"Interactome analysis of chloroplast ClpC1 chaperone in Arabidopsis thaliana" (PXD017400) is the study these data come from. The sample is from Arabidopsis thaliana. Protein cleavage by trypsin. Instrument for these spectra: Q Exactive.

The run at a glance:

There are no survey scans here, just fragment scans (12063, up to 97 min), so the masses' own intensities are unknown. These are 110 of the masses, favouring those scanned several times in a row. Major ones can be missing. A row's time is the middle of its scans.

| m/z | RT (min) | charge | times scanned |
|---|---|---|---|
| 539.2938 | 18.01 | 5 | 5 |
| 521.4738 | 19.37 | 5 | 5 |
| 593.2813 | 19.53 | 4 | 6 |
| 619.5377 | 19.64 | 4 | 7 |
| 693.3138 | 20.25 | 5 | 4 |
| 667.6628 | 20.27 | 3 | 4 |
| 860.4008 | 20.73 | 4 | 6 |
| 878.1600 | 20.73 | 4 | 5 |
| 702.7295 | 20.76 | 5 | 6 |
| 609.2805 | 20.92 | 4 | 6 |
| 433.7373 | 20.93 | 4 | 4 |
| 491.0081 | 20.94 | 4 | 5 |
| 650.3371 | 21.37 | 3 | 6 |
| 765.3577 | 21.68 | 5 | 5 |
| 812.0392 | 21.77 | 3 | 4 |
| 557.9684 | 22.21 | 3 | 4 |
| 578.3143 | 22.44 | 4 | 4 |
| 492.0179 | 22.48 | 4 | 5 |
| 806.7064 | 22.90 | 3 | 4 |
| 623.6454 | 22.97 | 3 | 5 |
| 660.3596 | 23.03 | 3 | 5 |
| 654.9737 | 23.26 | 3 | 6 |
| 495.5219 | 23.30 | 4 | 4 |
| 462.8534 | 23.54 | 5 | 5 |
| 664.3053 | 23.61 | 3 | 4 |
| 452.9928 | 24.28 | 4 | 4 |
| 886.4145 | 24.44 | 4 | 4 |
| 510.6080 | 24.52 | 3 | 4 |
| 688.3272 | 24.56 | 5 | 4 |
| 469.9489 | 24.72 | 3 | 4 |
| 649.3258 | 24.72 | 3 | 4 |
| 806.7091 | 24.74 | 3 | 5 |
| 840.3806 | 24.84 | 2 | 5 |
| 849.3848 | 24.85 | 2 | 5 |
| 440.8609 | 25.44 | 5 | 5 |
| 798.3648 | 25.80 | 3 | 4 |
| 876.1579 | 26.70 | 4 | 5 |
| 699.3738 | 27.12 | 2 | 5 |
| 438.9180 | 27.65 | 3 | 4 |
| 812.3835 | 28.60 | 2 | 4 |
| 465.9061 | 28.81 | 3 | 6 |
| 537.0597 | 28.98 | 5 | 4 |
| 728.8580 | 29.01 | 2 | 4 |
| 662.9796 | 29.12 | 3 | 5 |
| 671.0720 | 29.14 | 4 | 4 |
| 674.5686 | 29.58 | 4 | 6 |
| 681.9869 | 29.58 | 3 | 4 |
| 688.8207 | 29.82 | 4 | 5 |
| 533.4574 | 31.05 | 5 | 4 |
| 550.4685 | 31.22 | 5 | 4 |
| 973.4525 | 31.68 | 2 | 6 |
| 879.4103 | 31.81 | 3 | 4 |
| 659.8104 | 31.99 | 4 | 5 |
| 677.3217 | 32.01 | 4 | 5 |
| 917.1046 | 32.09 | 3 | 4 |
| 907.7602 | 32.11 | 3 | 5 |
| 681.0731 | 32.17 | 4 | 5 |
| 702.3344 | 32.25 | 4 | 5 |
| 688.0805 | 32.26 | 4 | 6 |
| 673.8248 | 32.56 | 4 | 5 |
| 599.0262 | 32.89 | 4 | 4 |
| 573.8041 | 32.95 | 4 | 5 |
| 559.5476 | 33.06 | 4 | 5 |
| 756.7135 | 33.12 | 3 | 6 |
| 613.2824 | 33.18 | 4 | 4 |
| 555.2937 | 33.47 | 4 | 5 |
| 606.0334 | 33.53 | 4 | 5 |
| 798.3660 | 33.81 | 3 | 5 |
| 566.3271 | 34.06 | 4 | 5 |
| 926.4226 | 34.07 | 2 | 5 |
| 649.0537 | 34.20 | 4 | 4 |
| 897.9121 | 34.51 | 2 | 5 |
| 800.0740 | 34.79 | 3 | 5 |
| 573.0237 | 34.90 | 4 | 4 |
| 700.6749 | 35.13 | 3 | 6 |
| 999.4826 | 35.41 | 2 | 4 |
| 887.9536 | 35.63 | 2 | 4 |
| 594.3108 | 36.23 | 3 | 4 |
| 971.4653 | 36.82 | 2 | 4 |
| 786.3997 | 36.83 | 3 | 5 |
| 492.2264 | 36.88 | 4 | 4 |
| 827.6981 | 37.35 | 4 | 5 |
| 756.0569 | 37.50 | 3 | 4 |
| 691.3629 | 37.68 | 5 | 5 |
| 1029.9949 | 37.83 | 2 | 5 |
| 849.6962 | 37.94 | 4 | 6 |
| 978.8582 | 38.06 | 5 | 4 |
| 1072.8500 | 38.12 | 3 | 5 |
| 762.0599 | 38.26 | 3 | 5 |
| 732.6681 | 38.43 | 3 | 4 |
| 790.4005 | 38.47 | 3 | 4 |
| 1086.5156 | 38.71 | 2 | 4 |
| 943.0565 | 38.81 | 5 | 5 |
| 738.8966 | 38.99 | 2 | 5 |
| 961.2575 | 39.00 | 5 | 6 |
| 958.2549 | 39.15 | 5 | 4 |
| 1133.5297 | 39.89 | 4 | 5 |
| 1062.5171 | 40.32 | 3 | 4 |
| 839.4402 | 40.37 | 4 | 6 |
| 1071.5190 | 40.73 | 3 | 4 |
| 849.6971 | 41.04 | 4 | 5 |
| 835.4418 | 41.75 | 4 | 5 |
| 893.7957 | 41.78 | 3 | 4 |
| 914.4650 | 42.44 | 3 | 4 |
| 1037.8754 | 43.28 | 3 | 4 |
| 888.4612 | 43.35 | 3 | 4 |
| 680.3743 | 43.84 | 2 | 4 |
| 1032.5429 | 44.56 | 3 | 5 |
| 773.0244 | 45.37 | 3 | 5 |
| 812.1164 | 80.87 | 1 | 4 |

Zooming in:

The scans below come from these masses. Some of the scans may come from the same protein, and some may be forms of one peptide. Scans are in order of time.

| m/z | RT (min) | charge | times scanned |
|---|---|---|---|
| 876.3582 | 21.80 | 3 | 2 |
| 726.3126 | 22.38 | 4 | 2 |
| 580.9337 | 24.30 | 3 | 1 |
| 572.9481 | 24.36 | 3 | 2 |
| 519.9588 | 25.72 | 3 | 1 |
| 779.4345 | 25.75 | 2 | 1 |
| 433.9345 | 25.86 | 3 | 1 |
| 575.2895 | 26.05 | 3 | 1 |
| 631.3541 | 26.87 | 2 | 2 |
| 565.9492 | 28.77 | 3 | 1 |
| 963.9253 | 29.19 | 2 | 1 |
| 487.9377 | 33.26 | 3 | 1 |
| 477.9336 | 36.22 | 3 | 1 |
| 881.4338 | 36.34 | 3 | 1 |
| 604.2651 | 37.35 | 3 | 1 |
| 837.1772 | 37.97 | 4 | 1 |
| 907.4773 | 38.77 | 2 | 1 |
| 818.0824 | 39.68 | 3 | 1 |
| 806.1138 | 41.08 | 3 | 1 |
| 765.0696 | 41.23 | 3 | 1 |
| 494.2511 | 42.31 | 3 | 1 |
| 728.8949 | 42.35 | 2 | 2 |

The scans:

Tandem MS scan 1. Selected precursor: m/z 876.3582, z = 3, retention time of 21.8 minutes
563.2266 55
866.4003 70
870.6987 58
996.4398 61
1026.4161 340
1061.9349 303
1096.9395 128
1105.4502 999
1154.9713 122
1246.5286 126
Proposed peptides:
- GTC[Carbamidomethyl]VSASNC[Carbamidomethyl]ANVC[Carbamidomethyl]HNEGFVGGNC[Carbamidomethyl]R | 90%
Source protein: Defensin-like protein 2 (PDF2.2, Q39182)
Peak assignments: y5 at 563.2266, y8 at 866.4003, parent-NH3(3+) at 870.6987, y18(2+) at 1026.4161, y19(2+) at 1061.9349, y20-NH3(2+) at 1096.9395, y20(2+) at 1105.4502, y21(2+) at 1154.9713, y11 at 1246.5286

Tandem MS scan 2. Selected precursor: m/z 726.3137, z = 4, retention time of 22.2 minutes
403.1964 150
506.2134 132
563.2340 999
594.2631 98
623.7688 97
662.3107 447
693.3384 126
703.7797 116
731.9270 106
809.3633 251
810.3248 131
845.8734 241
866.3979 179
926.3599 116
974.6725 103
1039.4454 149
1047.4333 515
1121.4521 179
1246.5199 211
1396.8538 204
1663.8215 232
Relative to scan 1, the neutral mass is about 275.17 Da heavier. Shared peaks include scan 1's y5, y8 and y11.
Proposed peptides:
- FKGTC[Carbamidomethyl]VSASNC[Carbamidomethyl]ANVC[Carbamidomethyl]HNEGFVGGNC[Carbamidomethyl]R | 90%
Source protein: Defensin-like protein 2 (PDF2.2, Q39182)
Peak assignments: y4 at 506.2134, y5 at 563.2340, b5 at 594.2631, y11(2+) at 623.7688, y6 at 662.3107, b6 at 693.3384, y12(2+) at 703.7797, y7 at 809.3633, y15(2+) at 845.8734, y8 at 866.3979, b19(2+) at 1047.4333, y11 at 1246.5199

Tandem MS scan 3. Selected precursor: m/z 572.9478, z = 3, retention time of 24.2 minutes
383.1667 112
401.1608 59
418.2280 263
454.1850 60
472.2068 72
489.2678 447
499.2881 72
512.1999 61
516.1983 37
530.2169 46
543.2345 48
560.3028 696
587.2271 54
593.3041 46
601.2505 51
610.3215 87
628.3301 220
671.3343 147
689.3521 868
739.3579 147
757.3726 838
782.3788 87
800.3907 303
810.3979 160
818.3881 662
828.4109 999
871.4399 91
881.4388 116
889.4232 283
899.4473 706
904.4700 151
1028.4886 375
Proposed peptides:
- KLQEEEAAEEAAEAAK | 99%
Source protein: Large ribosomal subunit protein uL29c (RPL29, Q9FJP3)
Peak assignments: y4 at 418.2280, y5 at 489.2678, b4 at 499.2881, y6 at 560.3028, b5-H2O at 610.3215, b5 at 628.3301, y7-H2O at 671.3343, y7 at 689.3521, b6-H2O at 739.3579, b6 at 757.3726, b7-H2O at 810.3979, y8 at 818.3881, b7 at 828.4109, b8-H2O at 881.4388, y9 at 889.4232, b8 at 899.4473, b9 at 1028.4886

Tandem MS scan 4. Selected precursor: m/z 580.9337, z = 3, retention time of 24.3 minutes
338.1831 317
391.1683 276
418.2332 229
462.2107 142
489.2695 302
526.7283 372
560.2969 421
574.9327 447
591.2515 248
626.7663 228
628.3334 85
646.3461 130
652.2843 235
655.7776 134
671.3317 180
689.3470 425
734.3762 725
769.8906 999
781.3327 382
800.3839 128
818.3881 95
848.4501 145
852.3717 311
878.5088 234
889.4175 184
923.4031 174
Compared with scan 3, this peptide measures about 23.96 Da heavier. The peaks in common include scan 3's y4, y5, y6, y7, y8 and y9. Moved by the same mass: scan 3's b5 to 652.2843, b6 to 781.3327, b7 to 852.3717, b8 to 923.4031.
Proposed peptides:
- KLQEEEAAEEAAEAAK with an aluminium ion in place of three protons (+23.958 Da); the site is not settled | 90%
Source protein: Large ribosomal subunit protein uL29c (RPL29, Q9FJP3)
Peak assignments: b6(2+) at 391.1683, y4 at 418.2332, b8(2+) at 462.2107, y5 at 489.2695, b9(2+) at 526.7283, y6 at 560.2969, parent-H2O(3+) at 574.9327, b10(2+) at 591.2515, b11(2+) at 626.7663, b5 at 652.2843, y7-H2O at 671.3317, y7 at 689.3470, b6 at 781.3327, y8-H2O at 800.3839, y8 at 818.3881, b7 at 852.3717, y9 at 889.4175, b8 at 923.4031

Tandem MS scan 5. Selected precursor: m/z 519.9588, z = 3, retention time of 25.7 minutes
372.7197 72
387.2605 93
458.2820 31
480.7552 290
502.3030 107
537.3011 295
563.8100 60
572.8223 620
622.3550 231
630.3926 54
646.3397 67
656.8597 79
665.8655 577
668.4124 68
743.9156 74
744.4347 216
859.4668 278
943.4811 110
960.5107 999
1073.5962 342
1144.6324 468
Proposed peptides:
- AGVSVAITDNKDVLR | 99%
Source protein: Pectinesterase inhibitor domain-containing protein (At3g62820, A0A384KS64)
Peak assignments: y6(2+) at 372.7197, y8(2+) at 480.7552, y4 at 502.3030, y9(2+) at 537.3011, y10-H2O(2+) at 563.8100, y10(2+) at 572.8223, y11(2+) at 622.3550, y5 at 630.3926, y12-H2O(2+) at 656.8597, y12(2+) at 665.8655, y14(2+) at 743.9156, y6 at 744.4347, y7 at 859.4668, y8-NH3 at 943.4811, y8 at 960.5107, y9 at 1073.5962, y10 at 1144.6324

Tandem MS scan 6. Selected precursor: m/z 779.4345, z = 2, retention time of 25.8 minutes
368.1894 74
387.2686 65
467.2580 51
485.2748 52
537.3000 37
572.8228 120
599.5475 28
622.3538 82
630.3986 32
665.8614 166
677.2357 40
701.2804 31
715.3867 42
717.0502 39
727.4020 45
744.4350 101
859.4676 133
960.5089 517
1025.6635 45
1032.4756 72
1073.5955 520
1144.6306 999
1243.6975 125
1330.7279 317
Same neutral mass as scan 5, at another charge and at about the same time. The peaks in common include that scan's y7, y8, y9, y9(2+), y10, y10(2+), y11(2+) and y12(2+).
Proposed peptides:
- AGVSVAITDNKDVLR | 99%
Source protein: Pectinesterase inhibitor domain-containing protein (At3g62820, A0A384KS64)
Peak assignments: y3 at 387.2686, b6-H2O at 467.2580, b6 at 485.2748, y9(2+) at 537.3000, y10(2+) at 572.8228, y11(2+) at 622.3538, y5 at 630.3986, y12(2+) at 665.8614, y6-NH3 at 727.4020, y6 at 744.4350, y7 at 859.4676, y8 at 960.5089, y9 at 1073.5955, y10 at 1144.6306, y11 at 1243.6975, y12 at 1330.7279

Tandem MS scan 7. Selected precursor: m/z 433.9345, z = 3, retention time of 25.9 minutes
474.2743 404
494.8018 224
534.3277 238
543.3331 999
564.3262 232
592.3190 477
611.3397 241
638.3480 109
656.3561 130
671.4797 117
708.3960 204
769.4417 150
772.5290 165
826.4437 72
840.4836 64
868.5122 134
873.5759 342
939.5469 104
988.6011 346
Proposed peptides:
- TLPDTTKLIVAK | 90%
Source protein: Large ribosomal subunit protein uL10c (RPL10, Q9FY50)
Peak assignments: y9(2+) at 494.8018, y10-H2O(2+) at 534.3277, y10(2+) at 543.3331, int. PDTTKL at 656.3561, y6 at 671.4797, y7 at 772.5290, y8 at 873.5759, y9 at 988.6011

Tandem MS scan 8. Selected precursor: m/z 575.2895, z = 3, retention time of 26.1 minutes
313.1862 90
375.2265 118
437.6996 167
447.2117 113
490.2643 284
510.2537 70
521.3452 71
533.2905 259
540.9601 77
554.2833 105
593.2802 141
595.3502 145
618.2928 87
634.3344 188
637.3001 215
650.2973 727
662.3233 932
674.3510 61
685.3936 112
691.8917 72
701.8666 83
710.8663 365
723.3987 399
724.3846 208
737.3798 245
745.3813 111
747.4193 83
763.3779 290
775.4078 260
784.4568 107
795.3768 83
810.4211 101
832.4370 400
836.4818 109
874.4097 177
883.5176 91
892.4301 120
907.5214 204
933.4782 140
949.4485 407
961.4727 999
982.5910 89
Proposed peptides:
- RFQTEIGELGTEESK | 99%
Source protein: Translation initiation factor IF3-4, chloroplastic (IF3-4, Q94B52)
Peak assignments: b4 at 533.2905, y5 at 593.2802, a5 at 634.3344, y6 at 650.2973, b5 at 662.3233, y7-H2O at 745.3813, a6 at 747.4193, y7 at 763.3779, b6 at 775.4078, b7 at 832.4370, y8-H2O at 874.4097, y8 at 892.4301, a8 at 933.4782, y9 at 949.4485, b8 at 961.4727

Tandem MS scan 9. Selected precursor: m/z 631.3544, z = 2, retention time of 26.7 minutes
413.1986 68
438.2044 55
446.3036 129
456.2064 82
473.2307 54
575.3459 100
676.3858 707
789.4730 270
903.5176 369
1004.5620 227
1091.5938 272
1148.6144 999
Proposed peptides:
- IGSTNITESIVK | 99%
Source protein: Small ribosomal subunit protein uS8c (rps8, P56801)
Peak assignments: y4 at 446.3036, b5-NH3 at 456.2064, b5 at 473.2307, y5 at 575.3459, y6 at 676.3858, y7 at 789.4730, y8 at 903.5176, y9 at 1004.5620, y10 at 1091.5938, y11 at 1148.6144

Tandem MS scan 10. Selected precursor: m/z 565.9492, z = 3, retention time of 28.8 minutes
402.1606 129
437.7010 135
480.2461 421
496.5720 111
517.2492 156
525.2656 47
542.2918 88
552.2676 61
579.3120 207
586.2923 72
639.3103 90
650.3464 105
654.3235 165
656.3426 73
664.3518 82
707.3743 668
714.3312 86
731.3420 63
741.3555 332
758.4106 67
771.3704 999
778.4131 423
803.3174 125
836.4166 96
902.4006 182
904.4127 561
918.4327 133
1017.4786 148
Proposed peptides:
- [Carbamidomethyl]-KLENNDFAGAVFEGK | 30%
- K[Carbamidomethyl]LENNDFAGAVFEGK | 30%
- KLE[Carbamidomethyl]NNDFAGAVFEGK | 10%
The peaks do not settle the modification site.
Source protein: Large ribosomal subunit protein uL10c (RPL10, Q9FY50), if the peptide is right
Peak assignments (first sequence): y4 at 480.2461, b4-NH3 at 525.2656, b4 at 542.2918, y5 at 579.3120, b5-NH3 at 639.3103, y6 at 650.3464, b5 at 656.3426, y7 at 707.3743, b6 at 771.3704, y8 at 778.4131, b7 at 918.4327

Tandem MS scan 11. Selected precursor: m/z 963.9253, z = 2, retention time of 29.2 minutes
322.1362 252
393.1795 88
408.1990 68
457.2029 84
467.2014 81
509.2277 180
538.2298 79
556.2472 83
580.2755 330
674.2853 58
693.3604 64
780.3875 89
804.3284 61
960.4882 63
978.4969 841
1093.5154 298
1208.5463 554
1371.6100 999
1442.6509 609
Proposed peptides:
- AYSYAYDDPTSIATC[Propionamide]SK | 70%
Source protein: Thaumatin-like protein (At1g18250, P50699), if the peptide is right
Peak assignments: b3 at 322.1362, y3 at 408.1990, b4-H2O at 467.2014, b5-H2O at 538.2298, b5 at 556.2472, y5 at 580.2755, y6 at 693.3604, y7 at 780.3875, y9-H2O at 960.4882, y9 at 978.4969, y10 at 1093.5154, y11 at 1208.5463, y12 at 1371.6100, y13 at 1442.6509

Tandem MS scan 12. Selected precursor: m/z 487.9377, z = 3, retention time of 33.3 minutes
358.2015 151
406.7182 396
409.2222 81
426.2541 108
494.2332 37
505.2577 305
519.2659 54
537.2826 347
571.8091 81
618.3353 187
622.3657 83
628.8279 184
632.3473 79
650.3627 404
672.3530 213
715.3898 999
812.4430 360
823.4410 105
Proposed peptides:
- AHSLQLPPLWSGR | 99%
Source protein: Thaumatin-like protein (At1g18250, P50699)
Peak assignments: y6(2+) at 358.2015, y7(2+) at 406.7182, b4 at 409.2222, y4 at 505.2577, b5-H2O at 519.2659, b5 at 537.2826, y5 at 618.3353, a6 at 622.3657, b6-H2O at 632.3473, b6 at 650.3627, y6 at 715.3898, y7 at 812.4430

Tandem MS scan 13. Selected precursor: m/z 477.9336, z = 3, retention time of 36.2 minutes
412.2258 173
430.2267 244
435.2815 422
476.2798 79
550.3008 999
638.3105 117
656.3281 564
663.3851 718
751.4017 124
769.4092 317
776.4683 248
Proposed peptides:
- KEATPELLDFIR | 90%
Source protein: Phosphomannomutase (PMM, O80840)
Peak assignments: b4 at 430.2267, y4 at 550.3008, b6-H2O at 638.3105, b6 at 656.3281, y5 at 663.3851, b7-H2O at 751.4017, b7 at 769.4092, y6 at 776.4683

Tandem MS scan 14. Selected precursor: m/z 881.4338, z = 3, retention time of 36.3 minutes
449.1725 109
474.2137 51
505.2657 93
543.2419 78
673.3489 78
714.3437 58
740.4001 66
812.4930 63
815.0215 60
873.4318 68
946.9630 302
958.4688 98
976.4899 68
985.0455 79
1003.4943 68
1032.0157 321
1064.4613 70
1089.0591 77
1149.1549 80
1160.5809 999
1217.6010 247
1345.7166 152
Proposed peptides:
- YDSTLGIFDADVK[Carbamidomethyl]PSGETAISVDGK | 30%
Source protein: Glyceraldehyde-3-phosphate dehydrogenase GAPA1, chloroplastic (GAPA1, P25856), if the peptide is right
Peak assignments: b4-H2O at 449.1725, y5 at 505.2657, int. PSGETA at 543.2419, y13(2+) at 673.3489, y17(2+) at 873.4318, y18(2+) at 946.9630, y10-H2O at 958.4688, y10 at 976.4899, y19(2+) at 1003.4943, y20(2+) at 1032.0157, y12 at 1160.5809, y13 at 1345.7166

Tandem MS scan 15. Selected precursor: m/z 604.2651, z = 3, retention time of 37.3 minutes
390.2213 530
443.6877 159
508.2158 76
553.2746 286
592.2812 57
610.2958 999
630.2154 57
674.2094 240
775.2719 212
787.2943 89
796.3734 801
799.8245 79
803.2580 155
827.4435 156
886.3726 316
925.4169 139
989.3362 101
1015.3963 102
Proposed peptides:
- VIAWYDNEWGYSQR + an aluminium ion in place of three protons (+23.958 Da) (site open) | 40%
Source protein: Glyceraldehyde-3-phosphate dehydrogenase GAPA1, chloroplastic (GAPA1, P25856) (or a close relative), if the peptide is right
Peak assignments: y4 at 553.2746, y5-H2O at 592.2812, y5 at 610.2958, y6 at 796.3734, y12(2+) at 799.8245, b7 at 886.3726, y7 at 925.4169, b8 at 1015.3963

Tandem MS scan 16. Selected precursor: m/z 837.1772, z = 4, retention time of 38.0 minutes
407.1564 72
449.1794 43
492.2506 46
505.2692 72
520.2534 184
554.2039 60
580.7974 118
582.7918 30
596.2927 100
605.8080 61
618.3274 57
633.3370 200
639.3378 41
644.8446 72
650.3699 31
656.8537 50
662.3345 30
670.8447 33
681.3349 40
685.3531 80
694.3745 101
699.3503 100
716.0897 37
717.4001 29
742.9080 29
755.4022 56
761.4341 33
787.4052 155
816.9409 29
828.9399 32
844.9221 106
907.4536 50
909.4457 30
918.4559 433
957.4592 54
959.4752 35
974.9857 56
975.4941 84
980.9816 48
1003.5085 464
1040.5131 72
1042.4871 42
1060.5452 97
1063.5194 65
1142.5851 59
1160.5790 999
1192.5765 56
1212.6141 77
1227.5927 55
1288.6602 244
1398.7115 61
Proposed peptides:
- [Gln->pyro-Glu]-QASHLLKYDSTLGIFDADVKPSGETAISVDGK | 90%
Source protein: Glyceraldehyde-3-phosphate dehydrogenase GAPA1, chloroplastic (GAPA1, P25856)
Peak assignments: y5 at 505.2692, b5 at 520.2534, y12(2+) at 580.7974, b6 at 633.3370, y13(2+) at 644.8446, b12-NH3(2+) at 662.3345, b12(2+) at 670.8447, y14(2+) at 694.3745, b13(2+) at 699.3503, b7 at 761.4341, y16(2+) at 787.4052, y17(2+) at 844.9221, b8-NH3 at 907.4536, y18-H2O(2+) at 909.4457, y18(2+) at 918.4559, y10-NH3 at 959.4752, y19(2+) at 974.9857, y19(2+) M+1 at 975.4941, y20(2+) at 1003.5085, y11 at 1063.5194, y12-H2O at 1142.5851, y12 at 1160.5790, b11 at 1227.5927, y13 at 1288.6602

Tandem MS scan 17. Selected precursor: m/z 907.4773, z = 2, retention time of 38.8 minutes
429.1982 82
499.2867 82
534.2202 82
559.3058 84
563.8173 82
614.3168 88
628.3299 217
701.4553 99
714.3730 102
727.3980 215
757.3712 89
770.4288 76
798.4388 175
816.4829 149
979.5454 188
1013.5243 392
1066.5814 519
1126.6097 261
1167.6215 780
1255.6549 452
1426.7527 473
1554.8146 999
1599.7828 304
Proposed peptides:
- KQLEDIASQLELGEIQ | 99%
Source protein: ATP synthase subunit delta, chloroplastic (ATPD, Q9SSS9)
Peak assignments: y4-NH3 at 429.1982, b4 at 499.2867, y5 at 559.3058, b5 at 614.3168, b11(2+) at 628.3299, b6 at 727.3980, b7 at 798.4388, b9 at 1013.5243, b10 at 1126.6097, b11 at 1255.6549, b14 at 1554.8146

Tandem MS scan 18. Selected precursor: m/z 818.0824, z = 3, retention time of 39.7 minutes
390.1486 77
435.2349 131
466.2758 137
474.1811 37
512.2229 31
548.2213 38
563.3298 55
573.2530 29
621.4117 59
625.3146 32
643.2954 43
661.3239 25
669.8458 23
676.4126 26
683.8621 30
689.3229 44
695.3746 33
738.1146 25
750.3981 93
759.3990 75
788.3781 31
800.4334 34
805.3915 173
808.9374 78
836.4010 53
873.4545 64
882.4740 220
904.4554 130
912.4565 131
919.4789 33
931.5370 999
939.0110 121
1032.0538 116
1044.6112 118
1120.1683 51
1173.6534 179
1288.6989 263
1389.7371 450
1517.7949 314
Proposed peptides:
- GM[Oxidation]NAWLFVQTDEIPSAIKPYR | 99%
Source protein: Large ribosomal subunit protein uL10c (RPL10, Q9FY50)
Peak assignments: b4 at 390.1486, y3 at 435.2349, y8(2+) at 466.2758, int. QTDE at 474.1811, b5-CH4SO at 512.2229, y4 at 563.3298, y5 at 676.4126, y12(2+) at 695.3746, y13-H2O(2+) at 750.3981, y13(2+) at 759.3990, y14-NH3(2+) at 800.4334, y14(2+) at 808.9374, y15-H2O(2+) at 873.4545, y15(2+) at 882.4740, y8 at 931.5370, y16(2+) at 939.0110, y17(2+) at 1032.0538, y9 at 1044.6112, y10 at 1173.6534, y11 at 1288.6989, y12 at 1389.7371, y13 at 1517.7949

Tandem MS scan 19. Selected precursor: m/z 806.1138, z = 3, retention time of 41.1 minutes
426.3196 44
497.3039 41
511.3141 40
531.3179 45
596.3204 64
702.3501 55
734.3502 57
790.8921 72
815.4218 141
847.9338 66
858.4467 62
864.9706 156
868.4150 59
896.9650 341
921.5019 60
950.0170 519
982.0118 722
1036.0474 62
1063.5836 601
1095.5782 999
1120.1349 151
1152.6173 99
Proposed peptides:
- ILGGIGIVILSTSQGIM[Oxidation]TDREAR | 90%
Source protein: Small ribosomal subunit protein uS8c (rps8, P56801)
Peak assignments: b6 at 511.3141, y13-CH4SO(2+) at 702.3501, y13(2+) at 734.3502, y14(2+) at 790.8921, y16-CH4SO(2+) at 864.9706, y16(2+) at 896.9650, y18-CH4SO(2+) at 950.0170, y18(2+) at 982.0118, y21-CH4SO(2+) at 1063.5836, y21(2+) at 1095.5782

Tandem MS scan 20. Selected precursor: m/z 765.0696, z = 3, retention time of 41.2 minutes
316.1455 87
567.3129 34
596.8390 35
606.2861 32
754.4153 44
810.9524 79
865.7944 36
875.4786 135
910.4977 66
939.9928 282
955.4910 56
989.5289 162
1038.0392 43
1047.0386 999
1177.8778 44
Proposed peptides:
- TVDVEELSVEERNLLSVAYK | 90%
Source protein: 14-3-3-like protein GF14 psi (GRF3, P42644)
Peak assignments: b3 at 316.1455, y5 at 567.3129, y10(2+) at 596.8390, y13(2+) at 754.4153, y14(2+) at 810.9524, y15(2+) at 875.4786, y16(2+) at 939.9928, y17(2+) at 989.5289, y18-H2O(2+) at 1038.0392, y18(2+) at 1047.0386

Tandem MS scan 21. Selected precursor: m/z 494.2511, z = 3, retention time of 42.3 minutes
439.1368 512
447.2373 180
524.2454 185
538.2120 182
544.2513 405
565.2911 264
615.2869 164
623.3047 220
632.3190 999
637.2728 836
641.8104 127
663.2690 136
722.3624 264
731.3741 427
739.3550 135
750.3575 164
Proposed peptides:
- VVDLADIVANNWK + an aluminium ion in place of three protons (+23.958 Da) (site open) | 40%
Source protein: Glyceraldehyde-3-phosphate dehydrogenase GAPA1, chloroplastic (GAPA1, P25856) (or a close relative), if the peptide is right
Peak assignments: y3 at 447.2373, y4-NH3 at 544.2513, y5-NH3 at 615.2869, y5 at 632.3190, b6 at 637.2728, y11(2+) at 641.8104, a7 at 722.3624, y6 at 731.3741, b7 at 750.3575

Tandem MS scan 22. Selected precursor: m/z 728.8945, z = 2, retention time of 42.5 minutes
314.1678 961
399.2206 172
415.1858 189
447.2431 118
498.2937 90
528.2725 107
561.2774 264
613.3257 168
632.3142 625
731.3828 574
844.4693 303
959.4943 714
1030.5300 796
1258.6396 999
Proposed peptides:
- VVDLADIVANNWK | 99%
Source protein: Glyceraldehyde-3-phosphate dehydrogenase GAPA1, chloroplastic (GAPA1, P25856) (or a close relative)
Peak assignments: b3 at 314.1678, int. VDLA at 399.2206, b5 at 498.2937, y4 at 561.2774, y5 at 632.3142, y6 at 731.3828, y7 at 844.4693, y8 at 959.4943, y9 at 1030.5300, y11 at 1258.6396

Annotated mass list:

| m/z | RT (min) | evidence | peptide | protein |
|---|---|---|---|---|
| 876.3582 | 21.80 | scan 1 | GTC[Carbamidomethyl]VSASNC[Carbamidomethyl]ANVC[Carbamidomethyl]HNEGFVGGNC[Carbamidomethyl]R | PDF2.2 |
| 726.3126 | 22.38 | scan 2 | FKGTC[Carbamidomethyl]VSASNC[Carbamidomethyl]ANVC[Carbamidomethyl]HNEGFVGGNC[Carbamidomethyl]R | PDF2.2 |
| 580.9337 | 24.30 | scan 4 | KLQEEEAAEEAAEAAK, carrying an aluminium ion in place of three protons (+23.958 Da) at an undetermined site | RPL29 |
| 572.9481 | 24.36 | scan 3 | KLQEEEAAEEAAEAAK | RPL29 |
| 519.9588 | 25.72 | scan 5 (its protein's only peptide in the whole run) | AGVSVAITDNKDVLR | Pectinesterase inhibitor domain-containing protein (A0A384KS64) (rests on one peptide) |
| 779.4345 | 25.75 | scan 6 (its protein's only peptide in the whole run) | AGVSVAITDNKDVLR | Pectinesterase inhibitor domain-containing protein (A0A384KS64) (rests on one peptide) |
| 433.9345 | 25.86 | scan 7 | TLPDTTKLIVAK | RPL10 |
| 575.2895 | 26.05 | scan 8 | RFQTEIGELGTEESK | IF3-4 |
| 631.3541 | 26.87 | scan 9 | IGSTNITESIVK | rps8 |
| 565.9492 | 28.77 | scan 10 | [Carbamidomethyl]-KLENNDFAGAVFEGK (only a guess) | RPL10, if the peptide is right |
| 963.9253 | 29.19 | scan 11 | AYSYAYDDPTSIATC[Propionamide]SK (uncertain) | At1g18250, if the peptide is right |
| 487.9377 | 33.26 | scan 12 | AHSLQLPPLWSGR | At1g18250 |
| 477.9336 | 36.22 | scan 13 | KEATPELLDFIR | PMM |
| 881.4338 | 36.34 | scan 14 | YDSTLGIFDADVK[Carbamidomethyl]PSGETAISVDGK (only a guess) | GAPA1, if the peptide is right |
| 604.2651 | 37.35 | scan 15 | VIAWYDNEWGYSQR with an aluminium ion in place of three protons (+23.958 Da); the site is not settled (only a guess) | GAPA1 (or a close relative), if the peptide is right |
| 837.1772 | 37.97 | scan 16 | [Gln->pyro-Glu]-QASHLLKYDSTLGIFDADVKPSGETAISVDGK | GAPA1 |
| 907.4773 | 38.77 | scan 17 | KQLEDIASQLELGEIQ | ATPD |
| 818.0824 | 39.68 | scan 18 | GM[Oxidation]NAWLFVQTDEIPSAIKPYR | RPL10 |
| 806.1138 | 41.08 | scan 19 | ILGGIGIVILSTSQGIM[Oxidation]TDREAR | rps8 |
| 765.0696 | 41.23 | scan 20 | TVDVEELSVEERNLLSVAYK | GRF3 |
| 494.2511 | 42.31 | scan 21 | VVDLADIVANNWK with an aluminium ion in place of three protons (+23.958 Da); the site is not settled (only a guess) | GAPA1 (or a close relative), if the peptide is right |
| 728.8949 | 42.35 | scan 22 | VVDLADIVANNWK | GAPA1 (or a close relative) |

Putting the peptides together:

- Scans 1 and 2: 2 peptides of Defensin-like protein 2 (PDF2.2, Q39182). These scans cover residues 40-65 of its 77 residues.
- Scans 7 and 18: 2 peptides of Large ribosomal subunit protein uL10c (RPL10, Q9FY50). These scans cover residues 84-95 and 117-137 of its 220 residues. Scan 10 may belong here too.
- Scans 9 and 19: 2 peptides of Small ribosomal subunit protein uS8c (rps8, P56801). These scans cover residues 26-37 and 99-121 of its 134 residues.
- Scans 16 and 22: 2 peptides of Glyceraldehyde-3-phosphate dehydrogenase GAPA1, chloroplastic (GAPA1, P25856). These scans cover residues 101-132 and 384-396 of its 396 residues. 1 of the peptides could also come from a close relative. Scans 14, 15 and 21 may belong here too.